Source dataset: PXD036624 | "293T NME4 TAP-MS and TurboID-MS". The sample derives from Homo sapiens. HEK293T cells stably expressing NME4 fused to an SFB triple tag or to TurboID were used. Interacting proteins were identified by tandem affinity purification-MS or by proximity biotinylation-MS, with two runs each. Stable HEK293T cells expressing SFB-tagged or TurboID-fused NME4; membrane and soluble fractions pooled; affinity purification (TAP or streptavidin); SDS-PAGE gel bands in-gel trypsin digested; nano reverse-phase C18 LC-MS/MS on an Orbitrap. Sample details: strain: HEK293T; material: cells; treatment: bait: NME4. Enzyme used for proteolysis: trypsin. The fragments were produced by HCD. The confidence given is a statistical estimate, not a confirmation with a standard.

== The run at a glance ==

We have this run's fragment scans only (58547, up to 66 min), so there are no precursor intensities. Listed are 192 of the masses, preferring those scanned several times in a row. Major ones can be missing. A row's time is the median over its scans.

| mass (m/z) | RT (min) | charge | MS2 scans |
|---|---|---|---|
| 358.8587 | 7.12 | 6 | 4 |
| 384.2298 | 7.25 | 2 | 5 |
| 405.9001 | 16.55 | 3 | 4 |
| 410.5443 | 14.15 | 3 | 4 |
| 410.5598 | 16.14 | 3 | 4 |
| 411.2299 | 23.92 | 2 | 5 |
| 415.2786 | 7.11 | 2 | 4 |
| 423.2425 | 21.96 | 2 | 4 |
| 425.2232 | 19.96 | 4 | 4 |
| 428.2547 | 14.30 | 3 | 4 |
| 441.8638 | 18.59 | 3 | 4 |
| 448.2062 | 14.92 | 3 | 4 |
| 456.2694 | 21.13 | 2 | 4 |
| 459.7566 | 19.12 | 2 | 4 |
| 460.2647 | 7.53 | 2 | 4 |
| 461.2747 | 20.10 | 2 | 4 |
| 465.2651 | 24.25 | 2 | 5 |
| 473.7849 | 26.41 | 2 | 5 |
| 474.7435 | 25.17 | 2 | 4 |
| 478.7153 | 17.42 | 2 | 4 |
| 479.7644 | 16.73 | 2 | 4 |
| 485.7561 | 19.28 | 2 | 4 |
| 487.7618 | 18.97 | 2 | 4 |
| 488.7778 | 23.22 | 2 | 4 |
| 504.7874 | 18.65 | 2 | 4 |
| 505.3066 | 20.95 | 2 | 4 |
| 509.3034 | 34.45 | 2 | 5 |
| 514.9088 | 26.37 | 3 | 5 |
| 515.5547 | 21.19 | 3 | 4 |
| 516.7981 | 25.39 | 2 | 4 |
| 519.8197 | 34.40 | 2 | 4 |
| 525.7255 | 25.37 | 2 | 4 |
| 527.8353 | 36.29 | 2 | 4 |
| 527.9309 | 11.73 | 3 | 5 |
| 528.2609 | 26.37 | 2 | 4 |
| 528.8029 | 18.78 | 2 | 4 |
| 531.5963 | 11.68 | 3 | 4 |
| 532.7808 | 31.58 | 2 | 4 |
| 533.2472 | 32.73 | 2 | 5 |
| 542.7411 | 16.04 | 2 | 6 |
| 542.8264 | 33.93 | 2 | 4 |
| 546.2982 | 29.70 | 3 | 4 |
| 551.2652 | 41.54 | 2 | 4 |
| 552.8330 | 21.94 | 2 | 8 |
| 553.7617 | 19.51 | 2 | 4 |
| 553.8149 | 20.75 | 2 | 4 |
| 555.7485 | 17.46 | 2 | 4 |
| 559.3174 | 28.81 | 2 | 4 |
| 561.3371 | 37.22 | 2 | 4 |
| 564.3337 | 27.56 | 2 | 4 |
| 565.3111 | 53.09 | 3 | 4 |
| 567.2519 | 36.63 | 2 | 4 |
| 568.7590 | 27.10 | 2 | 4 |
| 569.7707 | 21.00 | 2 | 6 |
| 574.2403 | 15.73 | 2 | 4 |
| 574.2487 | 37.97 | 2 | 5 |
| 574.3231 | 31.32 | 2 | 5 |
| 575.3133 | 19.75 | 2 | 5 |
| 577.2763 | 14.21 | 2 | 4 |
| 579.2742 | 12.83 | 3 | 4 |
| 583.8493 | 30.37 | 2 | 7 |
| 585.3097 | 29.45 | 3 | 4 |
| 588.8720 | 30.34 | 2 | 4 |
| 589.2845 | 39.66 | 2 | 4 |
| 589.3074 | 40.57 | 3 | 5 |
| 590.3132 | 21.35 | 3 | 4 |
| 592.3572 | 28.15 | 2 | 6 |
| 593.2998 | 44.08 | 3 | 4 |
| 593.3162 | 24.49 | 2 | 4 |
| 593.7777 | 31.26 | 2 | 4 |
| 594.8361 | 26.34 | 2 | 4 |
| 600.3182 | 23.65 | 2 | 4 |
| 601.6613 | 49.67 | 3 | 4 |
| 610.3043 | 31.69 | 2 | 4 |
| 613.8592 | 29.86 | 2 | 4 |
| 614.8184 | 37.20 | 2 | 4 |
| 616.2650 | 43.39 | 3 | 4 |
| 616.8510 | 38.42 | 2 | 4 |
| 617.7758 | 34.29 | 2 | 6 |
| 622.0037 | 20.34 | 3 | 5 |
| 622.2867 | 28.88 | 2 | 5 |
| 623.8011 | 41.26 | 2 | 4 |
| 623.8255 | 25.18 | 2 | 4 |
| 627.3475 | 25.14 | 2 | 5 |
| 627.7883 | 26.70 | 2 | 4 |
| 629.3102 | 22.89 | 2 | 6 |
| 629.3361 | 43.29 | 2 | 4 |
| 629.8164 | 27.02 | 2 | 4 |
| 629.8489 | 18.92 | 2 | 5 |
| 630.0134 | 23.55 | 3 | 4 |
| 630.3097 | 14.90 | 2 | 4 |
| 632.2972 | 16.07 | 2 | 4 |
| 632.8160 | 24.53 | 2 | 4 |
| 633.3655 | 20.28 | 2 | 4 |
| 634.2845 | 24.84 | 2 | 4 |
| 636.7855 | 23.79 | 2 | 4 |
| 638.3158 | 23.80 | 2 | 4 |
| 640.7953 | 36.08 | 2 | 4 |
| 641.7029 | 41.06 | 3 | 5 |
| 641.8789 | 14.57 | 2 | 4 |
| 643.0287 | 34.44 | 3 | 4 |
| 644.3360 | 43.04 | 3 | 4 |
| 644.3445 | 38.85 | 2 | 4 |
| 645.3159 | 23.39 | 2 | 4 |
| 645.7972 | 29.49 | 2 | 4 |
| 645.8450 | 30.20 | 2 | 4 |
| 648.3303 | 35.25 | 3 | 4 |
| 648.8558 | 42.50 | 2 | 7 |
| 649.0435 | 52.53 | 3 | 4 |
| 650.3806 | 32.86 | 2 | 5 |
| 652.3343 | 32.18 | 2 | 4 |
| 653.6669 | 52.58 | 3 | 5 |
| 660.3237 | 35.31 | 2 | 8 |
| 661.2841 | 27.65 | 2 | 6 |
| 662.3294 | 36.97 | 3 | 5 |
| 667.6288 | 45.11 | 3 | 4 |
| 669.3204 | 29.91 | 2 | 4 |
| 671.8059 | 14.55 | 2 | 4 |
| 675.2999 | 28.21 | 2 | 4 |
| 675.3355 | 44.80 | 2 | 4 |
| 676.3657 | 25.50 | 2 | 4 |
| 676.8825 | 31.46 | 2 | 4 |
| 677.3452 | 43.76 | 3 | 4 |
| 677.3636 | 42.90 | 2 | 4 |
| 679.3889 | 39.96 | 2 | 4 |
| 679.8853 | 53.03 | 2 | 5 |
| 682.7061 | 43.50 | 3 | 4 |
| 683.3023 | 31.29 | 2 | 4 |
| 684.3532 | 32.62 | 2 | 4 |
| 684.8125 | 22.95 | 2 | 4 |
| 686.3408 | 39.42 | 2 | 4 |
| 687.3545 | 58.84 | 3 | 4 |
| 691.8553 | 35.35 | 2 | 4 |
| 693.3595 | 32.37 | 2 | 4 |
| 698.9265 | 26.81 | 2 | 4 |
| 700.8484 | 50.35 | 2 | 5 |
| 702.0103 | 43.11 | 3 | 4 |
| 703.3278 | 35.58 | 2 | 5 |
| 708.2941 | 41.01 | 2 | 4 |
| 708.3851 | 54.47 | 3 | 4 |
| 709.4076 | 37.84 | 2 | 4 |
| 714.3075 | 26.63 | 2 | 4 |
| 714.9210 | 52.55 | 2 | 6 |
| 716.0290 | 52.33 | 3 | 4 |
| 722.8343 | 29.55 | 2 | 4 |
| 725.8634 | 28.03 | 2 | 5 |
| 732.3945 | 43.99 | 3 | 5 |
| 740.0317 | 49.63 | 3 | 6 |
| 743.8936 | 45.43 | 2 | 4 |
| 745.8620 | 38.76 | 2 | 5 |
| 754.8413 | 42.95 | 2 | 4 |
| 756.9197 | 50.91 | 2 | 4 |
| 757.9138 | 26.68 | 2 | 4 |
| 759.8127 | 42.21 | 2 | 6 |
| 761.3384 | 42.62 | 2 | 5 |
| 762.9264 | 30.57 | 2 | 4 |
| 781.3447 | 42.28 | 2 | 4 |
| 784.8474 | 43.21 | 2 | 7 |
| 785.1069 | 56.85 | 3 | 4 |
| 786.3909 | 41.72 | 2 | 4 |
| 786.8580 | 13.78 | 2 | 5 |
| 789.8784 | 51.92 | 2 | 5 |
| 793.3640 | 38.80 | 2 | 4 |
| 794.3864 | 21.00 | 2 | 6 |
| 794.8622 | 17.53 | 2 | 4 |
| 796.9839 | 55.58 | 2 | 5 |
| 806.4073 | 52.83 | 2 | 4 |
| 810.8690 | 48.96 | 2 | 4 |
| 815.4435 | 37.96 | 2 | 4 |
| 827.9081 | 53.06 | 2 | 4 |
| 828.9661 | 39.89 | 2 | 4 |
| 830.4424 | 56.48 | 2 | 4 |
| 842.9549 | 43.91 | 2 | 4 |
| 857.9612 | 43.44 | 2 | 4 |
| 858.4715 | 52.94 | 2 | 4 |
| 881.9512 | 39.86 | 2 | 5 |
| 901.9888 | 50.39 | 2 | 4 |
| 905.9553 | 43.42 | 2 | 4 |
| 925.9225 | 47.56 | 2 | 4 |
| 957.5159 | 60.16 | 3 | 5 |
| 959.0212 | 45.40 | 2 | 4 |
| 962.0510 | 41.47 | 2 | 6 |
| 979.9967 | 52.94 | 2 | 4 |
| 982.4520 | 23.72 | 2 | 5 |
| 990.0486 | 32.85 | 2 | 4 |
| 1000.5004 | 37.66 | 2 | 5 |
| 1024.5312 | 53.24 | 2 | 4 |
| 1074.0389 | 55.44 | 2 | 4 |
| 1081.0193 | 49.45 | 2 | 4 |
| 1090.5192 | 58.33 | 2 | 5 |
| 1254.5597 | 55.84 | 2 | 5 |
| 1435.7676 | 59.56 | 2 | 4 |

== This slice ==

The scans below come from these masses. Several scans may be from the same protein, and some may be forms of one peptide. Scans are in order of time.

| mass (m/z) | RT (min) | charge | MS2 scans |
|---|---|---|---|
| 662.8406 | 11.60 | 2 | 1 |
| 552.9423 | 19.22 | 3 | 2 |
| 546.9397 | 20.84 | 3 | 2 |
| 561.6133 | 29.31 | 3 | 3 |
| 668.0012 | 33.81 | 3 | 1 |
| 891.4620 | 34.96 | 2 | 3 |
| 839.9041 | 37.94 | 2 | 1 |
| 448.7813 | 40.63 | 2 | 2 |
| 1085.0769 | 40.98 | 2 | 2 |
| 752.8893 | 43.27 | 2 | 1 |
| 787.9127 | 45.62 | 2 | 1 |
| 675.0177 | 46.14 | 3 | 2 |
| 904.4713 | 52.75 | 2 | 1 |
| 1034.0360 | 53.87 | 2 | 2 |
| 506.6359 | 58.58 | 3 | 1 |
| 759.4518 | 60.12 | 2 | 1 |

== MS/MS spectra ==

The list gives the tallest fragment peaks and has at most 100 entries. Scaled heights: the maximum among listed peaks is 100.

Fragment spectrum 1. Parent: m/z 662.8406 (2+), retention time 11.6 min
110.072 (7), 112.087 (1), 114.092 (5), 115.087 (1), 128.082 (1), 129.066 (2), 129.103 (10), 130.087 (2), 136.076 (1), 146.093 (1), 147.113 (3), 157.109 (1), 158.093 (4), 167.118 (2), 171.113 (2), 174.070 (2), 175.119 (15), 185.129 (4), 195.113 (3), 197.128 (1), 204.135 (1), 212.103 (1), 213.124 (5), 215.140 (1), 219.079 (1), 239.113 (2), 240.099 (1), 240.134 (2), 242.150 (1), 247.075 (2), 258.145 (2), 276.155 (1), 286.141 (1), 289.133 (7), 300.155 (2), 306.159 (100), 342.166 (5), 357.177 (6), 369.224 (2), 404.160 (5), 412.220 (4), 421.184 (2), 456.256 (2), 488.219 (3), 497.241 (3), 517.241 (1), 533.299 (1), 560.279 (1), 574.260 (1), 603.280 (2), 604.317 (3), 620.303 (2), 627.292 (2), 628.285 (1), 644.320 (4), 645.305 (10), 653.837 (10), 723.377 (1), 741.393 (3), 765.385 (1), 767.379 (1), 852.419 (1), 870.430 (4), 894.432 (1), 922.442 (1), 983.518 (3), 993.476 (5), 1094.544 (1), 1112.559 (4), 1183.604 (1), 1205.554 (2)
Fragment annotation: 147.113 is y1 +K, 276.155 is y2 +E, 533.299 is y4 +EK, 741.393 is y6 +HA, 870.430 is y7 +E, 983.518 is y8 +I, 1112.559 is y9 +E, 1183.604 is y10 +A, 213.124 is b2 +[Acetyl]-VA, 342.166 is b3 +E, 129.103 is y1-H2O, 130.087 is y1-NH3, 258.145 is y2-H2O, 723.377 is y6-H2O, 852.419 is y7-H2O, 1094.544 is y9-H2O, 195.113 is b2-H2O, 114.092 is a1, 185.129 is a2, 653.837 is parent-H2O(2+), 110.072 is immonium H
Likeliest peptide: [Acetyl]-VAEIEHAEKEK [highly likely, 85%] or none of these [less likely, 15%]

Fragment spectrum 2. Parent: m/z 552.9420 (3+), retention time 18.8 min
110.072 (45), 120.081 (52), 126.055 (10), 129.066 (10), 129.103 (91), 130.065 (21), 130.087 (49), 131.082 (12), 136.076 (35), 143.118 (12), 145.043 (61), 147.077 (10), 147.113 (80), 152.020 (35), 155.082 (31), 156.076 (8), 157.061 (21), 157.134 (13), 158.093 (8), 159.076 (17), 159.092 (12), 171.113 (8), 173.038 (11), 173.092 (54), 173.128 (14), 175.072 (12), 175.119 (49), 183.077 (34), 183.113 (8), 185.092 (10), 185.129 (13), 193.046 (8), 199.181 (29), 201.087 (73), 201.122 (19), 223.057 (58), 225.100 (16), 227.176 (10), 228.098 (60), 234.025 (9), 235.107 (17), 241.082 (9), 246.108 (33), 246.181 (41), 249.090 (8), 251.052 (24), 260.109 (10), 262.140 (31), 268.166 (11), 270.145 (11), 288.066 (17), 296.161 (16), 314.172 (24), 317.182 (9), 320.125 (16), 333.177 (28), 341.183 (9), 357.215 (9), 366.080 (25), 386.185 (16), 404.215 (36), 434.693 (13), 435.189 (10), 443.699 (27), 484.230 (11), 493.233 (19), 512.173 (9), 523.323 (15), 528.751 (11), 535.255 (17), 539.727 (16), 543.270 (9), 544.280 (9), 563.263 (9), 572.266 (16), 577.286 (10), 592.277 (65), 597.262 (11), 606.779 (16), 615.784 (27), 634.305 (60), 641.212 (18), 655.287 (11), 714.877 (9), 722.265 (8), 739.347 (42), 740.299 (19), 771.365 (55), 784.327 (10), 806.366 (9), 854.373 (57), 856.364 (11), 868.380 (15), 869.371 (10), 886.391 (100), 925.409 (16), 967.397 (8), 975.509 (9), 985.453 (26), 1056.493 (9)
Fragment annotation: 147.113 is y1 +K, 246.181 is y2 +V, 577.286 is y5 +SDE, 634.305 is y6 +G, 771.365 is y7 +H, 386.185 is y7(2+), 886.391 is y8 +D, 443.699 is y8(2+), 985.453 is y9 +V, 493.233 is y9(2+), 1056.493 is y10 +A, 528.751 is y10(2+), 572.266 is y11(2+) +S, 615.784 is y12(2+) +S, 201.087 is b2 +EA, 314.172 is b3 +L, 129.103 is y1-H2O, 130.087 is y1-NH3, 357.215 is y3-H2O, 868.380 is y8-H2O, 869.371 is y8-NH3, 434.693 is y8-H2O(2+), 435.189 is y8-NH3(2+), 484.230 is y9-H2O(2+), 563.263 is y11-H2O(2+), 606.779 is y12-H2O(2+), 183.077 is b2-H2O, 296.161 is b3-H2O, 173.092 is a2, 228.098 is SSA-H2O internal, 246.108 is SSA internal, 110.072 is immonium H
Likeliest peptide: EALLSSAVDHGSDEVK [almost certain, 99%]

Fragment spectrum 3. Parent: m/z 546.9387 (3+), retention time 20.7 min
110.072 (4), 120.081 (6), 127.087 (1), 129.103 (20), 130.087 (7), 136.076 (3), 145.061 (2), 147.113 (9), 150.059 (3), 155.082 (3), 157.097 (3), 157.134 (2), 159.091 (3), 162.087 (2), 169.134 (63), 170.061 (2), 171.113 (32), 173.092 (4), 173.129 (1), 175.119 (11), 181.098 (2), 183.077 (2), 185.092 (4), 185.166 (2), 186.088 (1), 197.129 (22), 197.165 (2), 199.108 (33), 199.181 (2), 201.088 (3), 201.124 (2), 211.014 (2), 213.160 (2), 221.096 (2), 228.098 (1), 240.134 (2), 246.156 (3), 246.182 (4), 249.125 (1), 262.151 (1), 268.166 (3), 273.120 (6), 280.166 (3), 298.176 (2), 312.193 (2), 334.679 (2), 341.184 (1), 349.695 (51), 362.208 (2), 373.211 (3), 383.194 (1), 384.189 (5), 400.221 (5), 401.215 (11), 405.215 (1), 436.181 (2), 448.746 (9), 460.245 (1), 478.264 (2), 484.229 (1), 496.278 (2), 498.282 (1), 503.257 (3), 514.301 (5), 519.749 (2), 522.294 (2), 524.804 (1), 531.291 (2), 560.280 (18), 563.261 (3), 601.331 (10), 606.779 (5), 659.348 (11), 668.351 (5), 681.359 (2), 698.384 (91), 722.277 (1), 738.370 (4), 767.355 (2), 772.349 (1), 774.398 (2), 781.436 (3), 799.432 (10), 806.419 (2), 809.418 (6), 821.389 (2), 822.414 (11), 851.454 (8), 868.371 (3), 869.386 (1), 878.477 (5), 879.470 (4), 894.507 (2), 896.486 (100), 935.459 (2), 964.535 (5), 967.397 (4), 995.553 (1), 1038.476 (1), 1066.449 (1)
Fragment annotation: 147.113 is y1 +K, 246.182 is y2 +V, 868.371 is y8, 484.229 is y9(2+) +V, 1038.476 is y10 +A, 519.749 is y10(2+), 563.261 is y11(2+) +S, 606.779 is y12(2+) +S, 201.088 is b2 +EA, 503.257 is b10(2+), 129.103 is y1-H2O, 130.087 is y1-NH3, 183.077 is b2-H2O, 496.278 is b5-H2O, 173.092 is a2, 110.072 is immonium H
Likeliest peptide: EALLSSAVD[Dehydrated]HGSDEVK [less likely, 20%] or EALLSSAVDHGSD[Dehydrated]EVK [less likely, 10%] or EALLSSAVDHGS[Dehydrated]DEVK [less likely, 5%] or none of these [more likely than not, 65%]

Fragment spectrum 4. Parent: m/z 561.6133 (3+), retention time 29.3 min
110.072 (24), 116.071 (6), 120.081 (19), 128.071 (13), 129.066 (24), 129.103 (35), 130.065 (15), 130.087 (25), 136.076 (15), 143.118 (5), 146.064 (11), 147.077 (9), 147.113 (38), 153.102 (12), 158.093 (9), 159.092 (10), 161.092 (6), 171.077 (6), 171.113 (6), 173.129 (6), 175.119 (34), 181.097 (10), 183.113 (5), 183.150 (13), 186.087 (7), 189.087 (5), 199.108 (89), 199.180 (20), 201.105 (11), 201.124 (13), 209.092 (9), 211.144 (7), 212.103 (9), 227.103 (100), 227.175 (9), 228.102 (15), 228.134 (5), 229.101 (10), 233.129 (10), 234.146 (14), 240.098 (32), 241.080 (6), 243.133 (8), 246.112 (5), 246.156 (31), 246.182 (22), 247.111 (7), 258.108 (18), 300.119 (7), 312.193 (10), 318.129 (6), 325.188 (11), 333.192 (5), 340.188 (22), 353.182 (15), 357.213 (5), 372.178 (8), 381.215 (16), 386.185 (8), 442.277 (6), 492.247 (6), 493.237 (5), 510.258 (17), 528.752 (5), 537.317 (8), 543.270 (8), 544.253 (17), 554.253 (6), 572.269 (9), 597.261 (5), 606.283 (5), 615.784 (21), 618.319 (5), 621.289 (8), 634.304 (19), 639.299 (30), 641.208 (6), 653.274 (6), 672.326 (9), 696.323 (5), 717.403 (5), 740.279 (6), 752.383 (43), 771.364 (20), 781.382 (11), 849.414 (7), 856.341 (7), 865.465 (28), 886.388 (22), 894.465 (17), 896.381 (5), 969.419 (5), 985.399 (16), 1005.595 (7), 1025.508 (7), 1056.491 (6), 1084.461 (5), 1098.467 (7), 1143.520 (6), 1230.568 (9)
Compared with scan 2, the neutral mass is about 26.01 Da heavier. Shared peaks include that scan's y7, y7(2+), y8, y9(2+), y10, y10(2+), y11(2+) and y12(2+). Shifted by that mass: scan 2's b2 to 227.103, b3 to 340.188.
Fragment annotation: 147.113 is y1 +K, 246.182 is y2 +V, 634.304 is y6, 771.364 is y7 +H, 386.185 is y7(2+), 886.388 is y8 +D, 493.237 is y9(2+) +V, 1056.491 is y10 +A, 528.752 is y10(2+), 1143.520 is y11 +S, 572.269 is y11(2+), 1230.568 is y12 +S, 615.784 is y12(2+), 672.326 is y13(2+) +L, 227.103 is b2 +[Delta:H(2)C(2)]-EA, 340.188 is b3 +L, 129.103 is y1-H2O, 130.087 is y1-NH3, 357.213 is y3-H2O, 209.092 is b2-H2O, 894.465 is b9-H2O, 128.071 is a1, 199.108 is a2, 312.193 is a3, 110.072 is immonium H
Likeliest peptide: [Delta:H(2)C(2)]-EALLSSAVDHGSDEVK [highly likely, 90%]

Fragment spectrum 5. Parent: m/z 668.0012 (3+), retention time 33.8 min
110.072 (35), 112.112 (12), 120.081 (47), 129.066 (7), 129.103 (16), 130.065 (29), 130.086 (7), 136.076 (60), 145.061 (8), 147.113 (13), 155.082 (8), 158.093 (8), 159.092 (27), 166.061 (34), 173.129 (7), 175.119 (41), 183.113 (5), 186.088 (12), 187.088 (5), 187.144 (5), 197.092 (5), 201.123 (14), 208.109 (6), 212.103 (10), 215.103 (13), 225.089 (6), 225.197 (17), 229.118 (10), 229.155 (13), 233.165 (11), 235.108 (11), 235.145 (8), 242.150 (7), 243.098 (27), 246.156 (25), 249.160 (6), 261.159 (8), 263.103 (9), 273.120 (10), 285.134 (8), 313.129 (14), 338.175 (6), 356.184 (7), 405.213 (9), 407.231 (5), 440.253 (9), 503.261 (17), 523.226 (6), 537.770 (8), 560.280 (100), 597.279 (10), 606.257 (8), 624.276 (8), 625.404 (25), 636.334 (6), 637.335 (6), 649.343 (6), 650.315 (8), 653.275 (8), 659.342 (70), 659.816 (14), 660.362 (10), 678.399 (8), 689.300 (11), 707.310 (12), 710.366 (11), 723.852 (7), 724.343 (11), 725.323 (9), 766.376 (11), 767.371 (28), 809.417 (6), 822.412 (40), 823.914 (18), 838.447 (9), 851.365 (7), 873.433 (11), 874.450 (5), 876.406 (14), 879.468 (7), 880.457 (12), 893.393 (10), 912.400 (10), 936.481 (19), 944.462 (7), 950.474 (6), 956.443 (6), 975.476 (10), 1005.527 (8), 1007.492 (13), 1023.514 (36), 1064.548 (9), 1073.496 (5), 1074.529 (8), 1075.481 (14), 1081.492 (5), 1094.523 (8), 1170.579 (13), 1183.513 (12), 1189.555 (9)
Fragment annotation: 175.119 is y1 +R, 678.399 is y5, 880.457 is y7 +SD, 1074.529 is y9 +HG, 537.770 is y9(2+), 1189.555 is y10 +D, 723.852 is y13(2+) +SAV, 767.371 is y14(2+) +S, 823.914 is y15(2+) +L, 243.098 is b2 +[Acetyl]-EA, 356.184 is b3 +L, 158.093 is y1-NH3, 225.089 is b2-H2O, 338.175 is b3-H2O, 215.103 is a2, 110.072 is immonium H, 120.081 is immonium F
Likeliest peptide: [Acetyl]-EALLSSAVDHGSDEVKFR [more likely than not, 65%] or none of these [less likely, 35%]

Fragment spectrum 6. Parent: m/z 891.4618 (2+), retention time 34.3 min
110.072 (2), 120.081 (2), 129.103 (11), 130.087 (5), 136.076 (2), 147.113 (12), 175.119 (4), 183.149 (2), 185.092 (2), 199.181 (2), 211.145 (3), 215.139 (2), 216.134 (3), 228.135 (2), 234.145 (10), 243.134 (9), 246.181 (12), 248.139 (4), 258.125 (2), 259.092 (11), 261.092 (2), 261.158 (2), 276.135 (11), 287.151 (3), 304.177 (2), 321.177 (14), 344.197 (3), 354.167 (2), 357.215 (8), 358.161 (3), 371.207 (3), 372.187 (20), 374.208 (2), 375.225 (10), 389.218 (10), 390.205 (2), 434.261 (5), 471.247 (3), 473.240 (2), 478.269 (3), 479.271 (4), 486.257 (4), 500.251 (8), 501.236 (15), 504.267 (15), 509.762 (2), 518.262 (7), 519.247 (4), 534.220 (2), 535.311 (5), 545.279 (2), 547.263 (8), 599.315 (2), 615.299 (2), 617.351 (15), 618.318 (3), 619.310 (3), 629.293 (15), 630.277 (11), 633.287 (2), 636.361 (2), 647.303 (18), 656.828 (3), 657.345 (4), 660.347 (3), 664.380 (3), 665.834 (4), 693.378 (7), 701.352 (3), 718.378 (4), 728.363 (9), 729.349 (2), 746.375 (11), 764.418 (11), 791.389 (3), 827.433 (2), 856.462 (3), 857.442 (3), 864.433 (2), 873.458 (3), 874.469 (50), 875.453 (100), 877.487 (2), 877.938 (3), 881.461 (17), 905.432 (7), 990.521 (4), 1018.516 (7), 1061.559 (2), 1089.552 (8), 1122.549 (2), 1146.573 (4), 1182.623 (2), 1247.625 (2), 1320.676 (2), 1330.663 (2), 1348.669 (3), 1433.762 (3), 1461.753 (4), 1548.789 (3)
Fragment annotation: 147.113 is y1 +K, 234.145 is y2 +S, 321.177 is y3 +S, 434.261 is y4 +L, 535.311 is y5 +T, 636.361 is y6 +T, 693.378 is y7 +G, 764.418 is y8 +A, 304.177 is b2 +FR, 547.263 is b4 +QD, 660.347 is b5 +L, 791.389 is b6 +M, 905.432 is b7 +N, 1018.516 is b8 +I, 509.762 is b8(2+), 1089.552 is b9 +A, 545.279 is b9(2+), 1146.573 is b10 +G, 1247.625 is b11 +T, 1348.669 is b12 +T, 1461.753 is b13 +L, 1548.789 is b14 +S, 129.103 is y1-H2O, 130.087 is y1-NH3, 216.134 is y2-H2O, 287.151 is b2-NH3, 1330.663 is b12-H2O, 665.834 is b12-H2O(2+), 990.521 is a8, 1061.559 is a9, 1320.676 is a12, 1433.762 is a13, 120.081 is immonium F
Likeliest peptide: FRQDLMNIAGTTLSSK [almost certain, 99%]

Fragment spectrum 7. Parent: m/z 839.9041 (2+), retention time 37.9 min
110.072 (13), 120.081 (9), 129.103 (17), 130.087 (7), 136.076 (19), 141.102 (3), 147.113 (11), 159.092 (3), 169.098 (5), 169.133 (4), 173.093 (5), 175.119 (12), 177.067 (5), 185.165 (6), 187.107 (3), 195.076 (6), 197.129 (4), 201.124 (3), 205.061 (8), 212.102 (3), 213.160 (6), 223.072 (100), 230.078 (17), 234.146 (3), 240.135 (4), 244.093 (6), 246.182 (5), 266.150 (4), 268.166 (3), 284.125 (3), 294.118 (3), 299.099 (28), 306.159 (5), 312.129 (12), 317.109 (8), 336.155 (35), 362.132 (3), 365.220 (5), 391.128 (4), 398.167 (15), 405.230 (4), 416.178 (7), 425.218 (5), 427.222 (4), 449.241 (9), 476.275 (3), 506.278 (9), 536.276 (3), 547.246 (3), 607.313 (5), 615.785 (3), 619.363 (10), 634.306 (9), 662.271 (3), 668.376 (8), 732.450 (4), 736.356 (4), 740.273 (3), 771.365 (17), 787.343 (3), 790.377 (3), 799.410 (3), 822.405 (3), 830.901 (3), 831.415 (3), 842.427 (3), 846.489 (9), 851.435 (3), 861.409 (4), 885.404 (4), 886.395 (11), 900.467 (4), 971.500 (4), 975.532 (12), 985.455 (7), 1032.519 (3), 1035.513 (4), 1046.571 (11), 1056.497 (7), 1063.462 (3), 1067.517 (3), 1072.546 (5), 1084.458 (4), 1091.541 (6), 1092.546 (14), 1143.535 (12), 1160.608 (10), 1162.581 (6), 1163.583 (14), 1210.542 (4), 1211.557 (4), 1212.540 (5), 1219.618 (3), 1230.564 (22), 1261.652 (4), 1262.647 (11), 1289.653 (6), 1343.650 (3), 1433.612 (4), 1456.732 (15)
Compared with scan 2, this peptide measures about 21.99 Da heavier. Recurring here: scan 2's y1, y2, y6, y7, y8, y9, y10 and y12(2+). Shifted by that mass: scan 2's b2 to 223.072, b3 to 336.155.
Fragment annotation: 147.113 is y1 +K, 246.182 is y2 +V, 634.306 is y6, 771.365 is y7 +H, 886.395 is y8 +D, 985.455 is y9 +V, 1056.497 is y10 +A, 1143.535 is y11 +S, 1230.564 is y12 +S, 615.785 is y12(2+), 1343.650 is y13 +L, 1456.732 is y14 +L, 223.072 is b2 +E[Cation:Na]A, 336.155 is b3 +L, 449.241 is b4 +L, 536.276 is b5 +S, 1433.612 is b14, 129.103 is y1-H2O, 130.087 is y1-NH3, 1212.540 is y12-H2O, 205.061 is b2-H2O, 195.076 is a2, 830.901 is parent-H2O(2+), 110.072 is immonium H
Likeliest peptide: EALLSSAVDHGSDEVK with a sodium ion in place of a proton (+21.982 Da) (unlocalised) [highly likely, 90%]

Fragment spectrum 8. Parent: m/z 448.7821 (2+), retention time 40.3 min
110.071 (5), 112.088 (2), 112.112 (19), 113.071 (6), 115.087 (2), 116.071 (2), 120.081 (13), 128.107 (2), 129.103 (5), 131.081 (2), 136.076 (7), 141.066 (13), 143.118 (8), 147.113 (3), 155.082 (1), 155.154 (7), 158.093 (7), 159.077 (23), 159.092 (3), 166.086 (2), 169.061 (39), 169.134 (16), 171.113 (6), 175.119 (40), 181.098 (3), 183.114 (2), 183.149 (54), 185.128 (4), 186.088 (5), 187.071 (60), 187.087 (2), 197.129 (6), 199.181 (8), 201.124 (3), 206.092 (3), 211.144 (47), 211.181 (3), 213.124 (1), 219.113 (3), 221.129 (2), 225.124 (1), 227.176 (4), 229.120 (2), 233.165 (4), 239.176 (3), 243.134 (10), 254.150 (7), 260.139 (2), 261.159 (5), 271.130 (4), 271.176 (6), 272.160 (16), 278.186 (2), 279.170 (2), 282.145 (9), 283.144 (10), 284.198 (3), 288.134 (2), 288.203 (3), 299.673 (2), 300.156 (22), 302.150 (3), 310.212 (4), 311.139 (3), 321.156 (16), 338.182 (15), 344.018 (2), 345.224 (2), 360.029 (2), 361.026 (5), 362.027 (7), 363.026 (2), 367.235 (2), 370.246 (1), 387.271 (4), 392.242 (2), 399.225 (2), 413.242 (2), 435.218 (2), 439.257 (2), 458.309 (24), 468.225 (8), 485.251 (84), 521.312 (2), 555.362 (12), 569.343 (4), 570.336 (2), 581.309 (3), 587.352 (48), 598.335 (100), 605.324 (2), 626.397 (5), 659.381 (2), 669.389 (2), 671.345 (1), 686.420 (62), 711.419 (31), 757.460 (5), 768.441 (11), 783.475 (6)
Fragment annotation: 175.119 is y1 +R, 288.203 is y2 +L, 387.271 is y3 +V, 458.309 is y4 +A, 587.352 is y5 +E, 686.420 is y6 +V, 757.460 is y7 +A, 211.144 is b2 +[Delta:H(2)C(2)]-LA, 310.212 is b3 +V, 439.257 is b4 +E, 158.093 is y1-NH3, 271.176 is y2-NH3, 370.246 is y3-NH3, 569.343 is y5-H2O, 669.389 is y6-NH3, 112.112 is a1, 183.149 is a2, 282.145 is AVE-H2O internal, 284.198 is AVL internal, 300.156 is AVE internal, 399.225 is VEAV internal, 413.242 is EAVL internal, 112.088 is immonium R-NH3
Likeliest peptide: [Delta:H(2)C(2)]-LAVEAVLR [more likely than not, 80%] or none of these [less likely, 20%]

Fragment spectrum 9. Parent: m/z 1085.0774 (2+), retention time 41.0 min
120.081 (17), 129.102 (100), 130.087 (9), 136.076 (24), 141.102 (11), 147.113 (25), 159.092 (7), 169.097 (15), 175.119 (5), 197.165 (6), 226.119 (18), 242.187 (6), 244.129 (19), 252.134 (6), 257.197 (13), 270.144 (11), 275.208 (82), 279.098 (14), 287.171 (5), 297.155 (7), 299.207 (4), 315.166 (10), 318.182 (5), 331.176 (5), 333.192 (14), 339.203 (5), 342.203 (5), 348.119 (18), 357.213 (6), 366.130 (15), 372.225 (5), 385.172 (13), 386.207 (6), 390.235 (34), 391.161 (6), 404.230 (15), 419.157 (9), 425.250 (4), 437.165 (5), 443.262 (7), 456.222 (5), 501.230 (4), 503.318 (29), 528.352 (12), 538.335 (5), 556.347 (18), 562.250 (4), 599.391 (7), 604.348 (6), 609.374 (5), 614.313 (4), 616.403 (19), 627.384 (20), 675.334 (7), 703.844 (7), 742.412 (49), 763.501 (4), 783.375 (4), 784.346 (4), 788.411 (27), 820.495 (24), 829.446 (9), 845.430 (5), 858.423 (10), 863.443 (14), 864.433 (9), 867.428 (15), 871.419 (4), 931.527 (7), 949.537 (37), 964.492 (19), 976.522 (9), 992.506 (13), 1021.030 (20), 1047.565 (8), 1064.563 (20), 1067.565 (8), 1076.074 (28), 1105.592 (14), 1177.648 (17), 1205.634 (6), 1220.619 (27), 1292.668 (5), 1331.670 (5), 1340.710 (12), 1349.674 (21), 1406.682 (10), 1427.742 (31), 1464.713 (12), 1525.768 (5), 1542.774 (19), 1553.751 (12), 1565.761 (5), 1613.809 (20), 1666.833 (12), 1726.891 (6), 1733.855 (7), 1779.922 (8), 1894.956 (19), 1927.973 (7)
Fragment annotation: 147.113 is y1 +K, 275.208 is y2 +K, 390.235 is y3 +D, 503.318 is y4 +L, 616.403 is y5 +L, 820.495 is y7 +GF, 949.537 is y8 +E, 1064.563 is y9 +D, 1177.648 is y10 +L, 1340.710 is y11 +Y, 1427.742 is y12 +S, 1542.774 is y13 +D, 1613.809 is y14 +A, 1726.891 is y15 +L, 1927.973 is y18 +GGS, 964.492 is y18(2+), 1021.030 is y19(2+) +L, 242.187 is b2 +KL, 299.207 is b3 +G, 443.262 is b5 +GS, 556.347 is b6 +L, 627.384 is b7 +A, 742.412 is b8 +D, 829.446 is b9 +S, 992.506 is b10 +Y, 1105.592 is b11 +L, 1220.619 is b12 +D, 675.334 is b13(2+) +E, 1406.682 is b14 +G, 703.844 is b14(2+), 1553.751 is b15 +F, 1666.833 is b16 +L, 1779.922 is b17 +L, 1894.956 is b18 +D, 129.102 is y1-H2O, 130.087 is y1-NH3, 257.197 is y2-H2O, 372.225 is y3-H2O, 931.527 is y8-H2O, 339.203 is b4-NH3, 425.250 is b5-H2O, 538.335 is b6-H2O, 609.374 is b7-H2O, 528.352 is a6, 599.391 is a7, 1076.074 is parent-H2O(2+), 244.129 is DK internal, 315.166 is LGGS internal, 318.182 is GFL internal, 342.203 is LLD internal, 348.119 is DSY-H2O internal, 357.213 is LDK internal, 366.130 is DSY internal, 437.165 is ADSY internal, 120.081 is immonium F, 136.076 is immonium Y
Likeliest peptide: KLGGSLADSYLDEGFLLDKK [almost certain, 99%]

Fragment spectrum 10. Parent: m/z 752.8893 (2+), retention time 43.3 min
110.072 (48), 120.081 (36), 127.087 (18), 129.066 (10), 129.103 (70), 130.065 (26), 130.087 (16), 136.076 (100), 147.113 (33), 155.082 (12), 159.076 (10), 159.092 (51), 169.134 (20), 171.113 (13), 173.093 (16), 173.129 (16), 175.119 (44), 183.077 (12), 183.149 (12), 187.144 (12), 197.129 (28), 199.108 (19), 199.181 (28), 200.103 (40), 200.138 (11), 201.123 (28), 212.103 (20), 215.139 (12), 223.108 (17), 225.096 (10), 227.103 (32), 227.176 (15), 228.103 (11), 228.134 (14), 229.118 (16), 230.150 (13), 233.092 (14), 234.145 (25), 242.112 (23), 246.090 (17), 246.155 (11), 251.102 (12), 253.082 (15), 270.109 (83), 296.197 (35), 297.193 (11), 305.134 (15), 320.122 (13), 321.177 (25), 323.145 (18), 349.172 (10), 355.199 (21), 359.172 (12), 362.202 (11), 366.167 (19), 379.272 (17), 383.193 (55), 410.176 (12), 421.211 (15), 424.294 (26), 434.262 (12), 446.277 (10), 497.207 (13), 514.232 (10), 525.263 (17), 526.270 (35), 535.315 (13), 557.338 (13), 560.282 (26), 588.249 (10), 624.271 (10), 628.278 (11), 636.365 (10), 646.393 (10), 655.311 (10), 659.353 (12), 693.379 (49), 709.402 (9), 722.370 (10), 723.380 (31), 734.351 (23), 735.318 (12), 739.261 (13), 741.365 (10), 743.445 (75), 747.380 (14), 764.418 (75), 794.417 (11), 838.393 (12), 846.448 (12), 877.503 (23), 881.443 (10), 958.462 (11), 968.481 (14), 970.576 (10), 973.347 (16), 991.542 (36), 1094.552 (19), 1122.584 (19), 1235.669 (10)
Compared with scan 6, this peptide measures about 277.14 Da lighter. The peaks in common include scan 6's y1, y2, y3, y4, y5, y7 and y8. Shifted by that mass: that scan's b5 to 383.193 (b3 here), b6 to 514.232 (b4 here), b7 to 628.278 (b5 here), b8 to 741.365 (b6 here).
Fragment annotation: 147.113 is y1 +K, 234.145 is y2 +S, 321.177 is y3 +S, 434.262 is y4 +L, 535.315 is y5 +T, 693.379 is y7 +GT, 764.418 is y8 +A, 877.503 is y9 +I, 991.542 is y10 +N, 1122.584 is y11 +M, 1235.669 is y12 +L, 155.082 is b1 +[Delta:H(2)C(2)]-Q, 270.109 is b2 +D, 383.193 is b3 +L, 514.232 is b4 +M, 628.278 is b5 +N, 741.365 is b6 +I, 129.103 is y1-H2O, 130.087 is y1-NH3, 253.082 is b2-NH3, 366.167 is b3-NH3, 497.207 is b4-NH3, 127.087 is a1, 242.112 is a2, 355.199 is a3
Likeliest peptide: [Delta:H(2)C(2)]-QDLMNIAGTTLSSK [highly likely, 90%]

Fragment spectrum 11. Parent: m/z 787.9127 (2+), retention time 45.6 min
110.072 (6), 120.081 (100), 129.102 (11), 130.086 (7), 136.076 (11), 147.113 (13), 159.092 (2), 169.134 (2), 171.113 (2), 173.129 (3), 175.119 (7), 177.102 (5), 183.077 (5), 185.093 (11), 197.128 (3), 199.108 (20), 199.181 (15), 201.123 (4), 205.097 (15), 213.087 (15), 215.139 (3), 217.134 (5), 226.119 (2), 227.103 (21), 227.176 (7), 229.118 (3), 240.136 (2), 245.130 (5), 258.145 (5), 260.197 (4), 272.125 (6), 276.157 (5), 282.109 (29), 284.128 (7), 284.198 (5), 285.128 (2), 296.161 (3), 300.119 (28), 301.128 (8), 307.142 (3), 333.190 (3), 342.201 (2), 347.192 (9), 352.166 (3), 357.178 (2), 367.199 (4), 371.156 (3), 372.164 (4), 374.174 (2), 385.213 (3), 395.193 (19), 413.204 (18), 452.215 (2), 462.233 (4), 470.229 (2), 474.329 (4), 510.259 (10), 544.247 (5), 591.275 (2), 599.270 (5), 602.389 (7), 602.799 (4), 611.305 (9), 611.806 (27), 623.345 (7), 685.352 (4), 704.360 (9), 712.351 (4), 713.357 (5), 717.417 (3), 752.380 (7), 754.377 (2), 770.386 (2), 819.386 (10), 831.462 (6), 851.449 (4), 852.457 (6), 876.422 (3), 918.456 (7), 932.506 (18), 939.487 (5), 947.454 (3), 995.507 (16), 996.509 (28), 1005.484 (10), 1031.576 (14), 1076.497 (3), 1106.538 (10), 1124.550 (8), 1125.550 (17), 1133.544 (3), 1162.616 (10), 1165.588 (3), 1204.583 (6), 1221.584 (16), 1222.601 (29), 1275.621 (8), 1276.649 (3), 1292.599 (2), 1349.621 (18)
Fragment annotation: 147.113 is y1 +K, 260.197 is y2 +L, 474.329 is y4 +TI, 602.389 is y6 +GA, 717.417 is y7 +D, 831.462 is y8 +N, 932.506 is y9 +T, 1031.576 is y10 +V, 1162.616 is y11 +M, 213.087 is b2 +[Delta:H(2)C(2)]-DA, 300.119 is b3 +S, 413.204 is b4 +L, 544.247 is b5 +M, 129.102 is y1-H2O, 130.086 is y1-NH3, 282.109 is b3-H2O, 395.193 is b4-H2O, 185.093 is a2, 272.125 is a3
Likeliest peptide: [Delta:H(2)C(2)]-DASLMVTNDGATILK [highly likely, 85%] or none of these [less likely, 15%]

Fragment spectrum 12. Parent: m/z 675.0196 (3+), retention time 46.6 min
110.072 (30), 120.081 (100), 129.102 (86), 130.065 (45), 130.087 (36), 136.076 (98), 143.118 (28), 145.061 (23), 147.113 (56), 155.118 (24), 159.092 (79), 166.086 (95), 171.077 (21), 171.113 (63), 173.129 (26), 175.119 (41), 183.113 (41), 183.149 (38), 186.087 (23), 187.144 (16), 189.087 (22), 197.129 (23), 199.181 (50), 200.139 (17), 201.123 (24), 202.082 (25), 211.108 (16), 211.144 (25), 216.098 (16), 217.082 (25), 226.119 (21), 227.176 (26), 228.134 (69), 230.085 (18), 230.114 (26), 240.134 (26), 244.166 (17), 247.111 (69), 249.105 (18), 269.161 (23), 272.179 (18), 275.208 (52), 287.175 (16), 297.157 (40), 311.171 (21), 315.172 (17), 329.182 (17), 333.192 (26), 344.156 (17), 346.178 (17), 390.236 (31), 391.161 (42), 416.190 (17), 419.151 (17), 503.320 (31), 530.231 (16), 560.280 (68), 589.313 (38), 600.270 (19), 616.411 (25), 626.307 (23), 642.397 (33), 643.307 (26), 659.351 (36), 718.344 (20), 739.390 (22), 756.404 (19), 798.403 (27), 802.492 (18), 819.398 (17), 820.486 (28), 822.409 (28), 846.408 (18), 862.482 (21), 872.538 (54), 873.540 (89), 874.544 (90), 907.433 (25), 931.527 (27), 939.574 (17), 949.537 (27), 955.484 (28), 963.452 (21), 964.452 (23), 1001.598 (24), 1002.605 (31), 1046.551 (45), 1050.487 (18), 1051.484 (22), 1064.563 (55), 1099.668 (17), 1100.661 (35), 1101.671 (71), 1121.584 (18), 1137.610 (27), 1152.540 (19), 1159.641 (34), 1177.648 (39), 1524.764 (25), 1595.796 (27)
Fragment annotation: none
Likeliest peptide: no confident match

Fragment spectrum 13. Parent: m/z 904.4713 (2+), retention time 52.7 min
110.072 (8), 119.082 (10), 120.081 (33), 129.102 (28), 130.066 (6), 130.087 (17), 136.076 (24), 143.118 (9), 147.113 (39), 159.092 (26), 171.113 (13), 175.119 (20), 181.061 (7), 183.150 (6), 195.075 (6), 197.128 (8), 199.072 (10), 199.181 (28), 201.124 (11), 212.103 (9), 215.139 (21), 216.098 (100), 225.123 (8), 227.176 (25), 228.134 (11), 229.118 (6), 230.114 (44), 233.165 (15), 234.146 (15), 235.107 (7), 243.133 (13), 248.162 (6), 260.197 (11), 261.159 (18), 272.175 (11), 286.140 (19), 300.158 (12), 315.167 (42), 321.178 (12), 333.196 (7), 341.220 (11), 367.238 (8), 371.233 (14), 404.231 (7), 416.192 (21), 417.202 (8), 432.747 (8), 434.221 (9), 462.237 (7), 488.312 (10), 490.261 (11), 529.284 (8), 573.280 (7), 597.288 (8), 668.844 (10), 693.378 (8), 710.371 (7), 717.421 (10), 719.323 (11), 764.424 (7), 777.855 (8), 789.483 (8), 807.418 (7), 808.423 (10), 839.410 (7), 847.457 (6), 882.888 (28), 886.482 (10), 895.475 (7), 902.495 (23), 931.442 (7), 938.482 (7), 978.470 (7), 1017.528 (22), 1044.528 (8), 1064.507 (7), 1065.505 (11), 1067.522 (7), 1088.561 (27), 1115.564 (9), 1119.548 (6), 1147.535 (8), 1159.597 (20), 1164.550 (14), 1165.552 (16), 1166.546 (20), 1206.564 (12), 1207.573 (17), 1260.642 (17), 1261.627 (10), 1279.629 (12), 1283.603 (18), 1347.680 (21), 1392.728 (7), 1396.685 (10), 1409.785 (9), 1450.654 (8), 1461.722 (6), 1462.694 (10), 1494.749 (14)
Fragment annotation: 147.113 is y1 +K, 234.146 is y2 +S, 321.178 is y3 +S, 693.378 is y7, 764.424 is y8 +A, 573.280 is b4, 931.442 is b7 +LMN, 1044.528 is b8 +I, 1115.564 is b9 +A, 129.102 is y1-H2O, 130.087 is y1-NH3, 1461.722 is y14-NH3, 895.475 is parent-H2O(2+), 120.081 is immonium F
Likeliest peptide: [Delta:H(2)C(2)]-FRQDLMNIAGTTLSSK [less likely, 30%] or none of these [more likely than not, 70%]

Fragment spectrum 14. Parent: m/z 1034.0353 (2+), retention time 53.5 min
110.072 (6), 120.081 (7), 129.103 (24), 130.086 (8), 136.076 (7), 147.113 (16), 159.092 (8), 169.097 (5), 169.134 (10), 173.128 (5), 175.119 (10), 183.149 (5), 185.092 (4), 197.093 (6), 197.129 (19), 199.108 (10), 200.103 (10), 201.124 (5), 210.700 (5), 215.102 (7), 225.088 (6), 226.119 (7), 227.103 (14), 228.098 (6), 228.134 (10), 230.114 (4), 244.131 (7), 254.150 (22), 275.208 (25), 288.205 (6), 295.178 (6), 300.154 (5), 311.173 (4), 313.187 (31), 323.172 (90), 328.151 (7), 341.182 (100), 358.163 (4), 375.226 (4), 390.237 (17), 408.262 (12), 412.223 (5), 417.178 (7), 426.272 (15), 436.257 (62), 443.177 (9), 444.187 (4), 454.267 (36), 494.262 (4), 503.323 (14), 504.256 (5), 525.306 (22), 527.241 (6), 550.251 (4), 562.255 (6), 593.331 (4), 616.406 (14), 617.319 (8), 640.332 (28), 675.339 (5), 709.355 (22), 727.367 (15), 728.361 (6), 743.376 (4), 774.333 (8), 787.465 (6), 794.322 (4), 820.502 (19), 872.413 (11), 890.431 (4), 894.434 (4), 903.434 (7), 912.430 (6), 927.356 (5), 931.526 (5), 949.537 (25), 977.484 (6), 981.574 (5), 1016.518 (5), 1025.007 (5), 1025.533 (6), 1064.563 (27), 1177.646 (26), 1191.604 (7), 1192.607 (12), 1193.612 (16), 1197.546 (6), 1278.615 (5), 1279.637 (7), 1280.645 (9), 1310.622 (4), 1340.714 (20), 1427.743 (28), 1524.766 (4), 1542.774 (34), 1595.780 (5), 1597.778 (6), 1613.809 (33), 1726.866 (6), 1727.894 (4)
Relative to scan 9, the neutral mass is about 102.08 Da lighter. Shared peaks include scan 9's y7, y8, y9, y10, y11, y12, y13 and y14. Moved by the same mass: that scan's b3 to 197.129 (b2 here), b5 to 341.182 (b4 here), b6 to 454.267 (b5 here), b7 to 525.306 (b6 here), b8 to 640.332 (b7 here).
Fragment annotation: 147.113 is y1 +K, 275.208 is y2 +K, 390.237 is y3 +D, 503.323 is y4 +L, 616.406 is y5 +L, 820.502 is y7 +GF, 949.537 is y8 +E, 1064.563 is y9 +D, 1177.646 is y10 +L, 1340.714 is y11 +Y, 1427.743 is y12 +S, 1542.774 is y13 +D, 1613.809 is y14 +A, 197.129 is b2 +[Delta:H(2)C(2)]-LG, 254.150 is b3 +G, 341.182 is b4 +S, 454.267 is b5 +L, 525.306 is b6 +A, 640.332 is b7 +D, 727.367 is b8 +S, 890.431 is b9 +Y, 129.103 is y1-H2O, 130.086 is y1-NH3, 931.526 is y8-H2O, 1524.766 is y13-H2O, 323.172 is b4-H2O, 436.257 is b5-H2O, 709.355 is b8-H2O, 872.413 is b9-H2O, 169.134 is a2, 313.187 is a4, 426.272 is a5, 1025.533 is parent-NH3(2+), 173.128 is SL-CO internal, 201.124 is SL internal, 244.131 is DK internal, 300.154 is LAD internal, 358.163 is LDE internal, 120.081 is immonium F, 136.076 is immonium Y
Likeliest peptide: [Delta:H(2)C(2)]-LGGSLADSYLDEGFLLDKK [highly likely, 90%]

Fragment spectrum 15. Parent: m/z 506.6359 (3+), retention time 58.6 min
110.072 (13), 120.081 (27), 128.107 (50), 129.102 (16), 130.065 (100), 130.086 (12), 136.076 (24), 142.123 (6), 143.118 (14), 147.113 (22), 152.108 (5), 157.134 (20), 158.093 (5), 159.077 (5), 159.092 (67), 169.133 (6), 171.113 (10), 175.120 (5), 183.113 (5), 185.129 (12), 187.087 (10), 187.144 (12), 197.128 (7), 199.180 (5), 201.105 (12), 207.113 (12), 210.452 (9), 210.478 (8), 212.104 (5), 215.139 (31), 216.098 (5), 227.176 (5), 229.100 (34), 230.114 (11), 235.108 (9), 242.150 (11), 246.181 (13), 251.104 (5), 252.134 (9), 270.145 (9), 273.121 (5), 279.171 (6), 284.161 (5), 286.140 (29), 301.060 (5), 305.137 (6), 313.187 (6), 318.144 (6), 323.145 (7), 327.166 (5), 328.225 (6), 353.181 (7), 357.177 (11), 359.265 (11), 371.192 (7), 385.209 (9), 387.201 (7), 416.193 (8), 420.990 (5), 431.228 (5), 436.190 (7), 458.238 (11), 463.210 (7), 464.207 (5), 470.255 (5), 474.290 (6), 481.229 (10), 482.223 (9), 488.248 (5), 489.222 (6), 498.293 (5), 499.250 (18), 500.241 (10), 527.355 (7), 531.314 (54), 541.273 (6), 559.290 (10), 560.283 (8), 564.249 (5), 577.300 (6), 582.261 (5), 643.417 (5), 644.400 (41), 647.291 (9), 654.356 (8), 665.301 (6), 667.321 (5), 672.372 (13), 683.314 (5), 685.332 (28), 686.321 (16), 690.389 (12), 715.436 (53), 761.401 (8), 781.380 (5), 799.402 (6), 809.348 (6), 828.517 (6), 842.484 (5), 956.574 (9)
Fragment annotation: 147.113 is y1 +K, 246.181 is y2 +V, 359.265 is y3 +L, 474.290 is y4 +D, 531.314 is y5 +G, 644.400 is y6 +I, 715.436 is y7 +A, 828.517 is y8 +I, 956.574 is y10 +GA, 215.139 is b2 +LT, 690.389 is b7, 129.102 is y1-H2O, 130.086 is y1-NH3, 197.128 is b2-H2O, 284.161 is b3-H2O, 431.228 is b4-H2O, 672.372 is b7-H2O, 187.144 is a2, 242.150 is IGA internal, 286.140 is IGD internal, 313.187 is GAIA internal, 357.177 is AIGD internal, 385.209 is GDLV internal, 120.081 is immonium F
Likeliest peptide: LTSFIGAIAIGDLVK [almost certain, 99%]

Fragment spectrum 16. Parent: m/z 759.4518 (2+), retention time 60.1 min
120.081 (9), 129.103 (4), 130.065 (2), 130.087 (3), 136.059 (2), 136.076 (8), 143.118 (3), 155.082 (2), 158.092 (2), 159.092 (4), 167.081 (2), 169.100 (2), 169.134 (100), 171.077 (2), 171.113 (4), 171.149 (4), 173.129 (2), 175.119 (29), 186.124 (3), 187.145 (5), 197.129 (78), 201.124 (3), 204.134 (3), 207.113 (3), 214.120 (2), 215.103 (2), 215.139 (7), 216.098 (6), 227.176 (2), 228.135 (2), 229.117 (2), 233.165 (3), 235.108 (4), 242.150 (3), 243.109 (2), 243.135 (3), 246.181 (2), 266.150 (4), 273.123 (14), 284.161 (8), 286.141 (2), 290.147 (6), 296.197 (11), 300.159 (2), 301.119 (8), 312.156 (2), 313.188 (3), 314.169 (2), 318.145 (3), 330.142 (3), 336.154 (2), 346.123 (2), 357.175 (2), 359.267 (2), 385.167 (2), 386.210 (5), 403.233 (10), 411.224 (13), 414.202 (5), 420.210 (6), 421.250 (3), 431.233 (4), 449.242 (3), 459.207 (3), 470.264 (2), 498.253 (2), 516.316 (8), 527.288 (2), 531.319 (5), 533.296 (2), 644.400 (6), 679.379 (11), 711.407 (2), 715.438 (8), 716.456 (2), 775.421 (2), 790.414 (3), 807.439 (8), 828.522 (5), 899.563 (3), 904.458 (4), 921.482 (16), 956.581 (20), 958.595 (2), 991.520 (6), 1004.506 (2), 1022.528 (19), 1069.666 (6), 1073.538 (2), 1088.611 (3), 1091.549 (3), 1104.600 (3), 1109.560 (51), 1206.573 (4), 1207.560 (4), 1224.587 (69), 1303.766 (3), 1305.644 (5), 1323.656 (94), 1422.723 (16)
Same neutral mass as scan 15, in a different charge state, but 2 min later. Recurring here: that scan's b2, y2, y3, y5, y6, y7, y8 and y10.
Fragment annotation: 246.181 is y2 +VK, 359.267 is y3 +L, 531.319 is y5 +GD, 644.400 is y6 +I, 715.438 is y7 +A, 828.522 is y8 +I, 899.563 is y9 +A, 956.581 is y10 +G, 1069.666 is y11 +I, 1303.766 is y13 +SF, 215.139 is b2 +LT, 449.242 is b4 +SF, 129.103 is y1-H2O, 130.087 is y1-NH3, 197.129 is b2-H2O, 284.161 is b3-H2O, 431.233 is b4-H2O, 187.145 is a2, 242.150 is IGA internal, 286.141 is IGD internal, 313.188 is GAIA internal, 318.145 is TSF-H2O internal, 336.154 is TSF internal, 357.175 is AIGD internal, 120.081 is immonium F
Likeliest peptide: LTSFIGAIAIGDLVK [almost certain, 99%]

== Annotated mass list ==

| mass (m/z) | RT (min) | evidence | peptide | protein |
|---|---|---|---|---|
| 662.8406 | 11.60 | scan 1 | [Acetyl]-VAEIEHAEKEK | CCT2 |
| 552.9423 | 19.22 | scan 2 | EALLSSAVDHGSDEVK | CCT2 |
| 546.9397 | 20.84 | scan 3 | EALLSSAVD[Dehydrated]HGSDEVK (only a guess) | CCT2, if the peptide is right |
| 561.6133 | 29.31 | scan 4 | [Delta:H(2)C(2)]-EALLSSAVDHGSDEVK | CCT2 |
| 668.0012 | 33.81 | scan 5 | [Acetyl]-EALLSSAVDHGSDEVKFR (uncertain) | CCT2, if the peptide is right |
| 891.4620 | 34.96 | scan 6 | FRQDLMNIAGTTLSSK | CCT2 |
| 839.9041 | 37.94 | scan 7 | EALLSSAVDHGSDEVK plus a sodium ion in place of a proton (+21.982 Da), site not determined | CCT2 |
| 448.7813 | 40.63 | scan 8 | [Delta:H(2)C(2)]-LAVEAVLR (uncertain) | CCT2, if the peptide is right |
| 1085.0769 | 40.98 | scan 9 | KLGGSLADSYLDEGFLLDKK | CCT2 |
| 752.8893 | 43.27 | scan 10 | [Delta:H(2)C(2)]-QDLMNIAGTTLSSK | CCT2 |
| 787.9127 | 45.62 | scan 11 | [Delta:H(2)C(2)]-DASLMVTNDGATILK | CCT2 |
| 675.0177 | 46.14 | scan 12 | no label | - |
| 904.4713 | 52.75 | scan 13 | [Delta:H(2)C(2)]-FRQDLMNIAGTTLSSK (only a guess) | CCT2, if the peptide is right |
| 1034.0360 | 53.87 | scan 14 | [Delta:H(2)C(2)]-LGGSLADSYLDEGFLLDKK | CCT2 |
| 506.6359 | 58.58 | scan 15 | LTSFIGAIAIGDLVK | CCT2 |
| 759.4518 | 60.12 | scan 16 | LTSFIGAIAIGDLVK | CCT2 |

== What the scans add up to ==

- Scans 1, 2, 4, 6, 7, 9, 10, 11, 14, 15 and 16: 8 peptides of T-complex protein 1 subunit beta (CCT2, P78371). These scans cover residues 26-40, 58-72, 139-170, 204-223 and 264-274 of its 535 residues. Scans 3, 5, 8 and 13 may belong here too.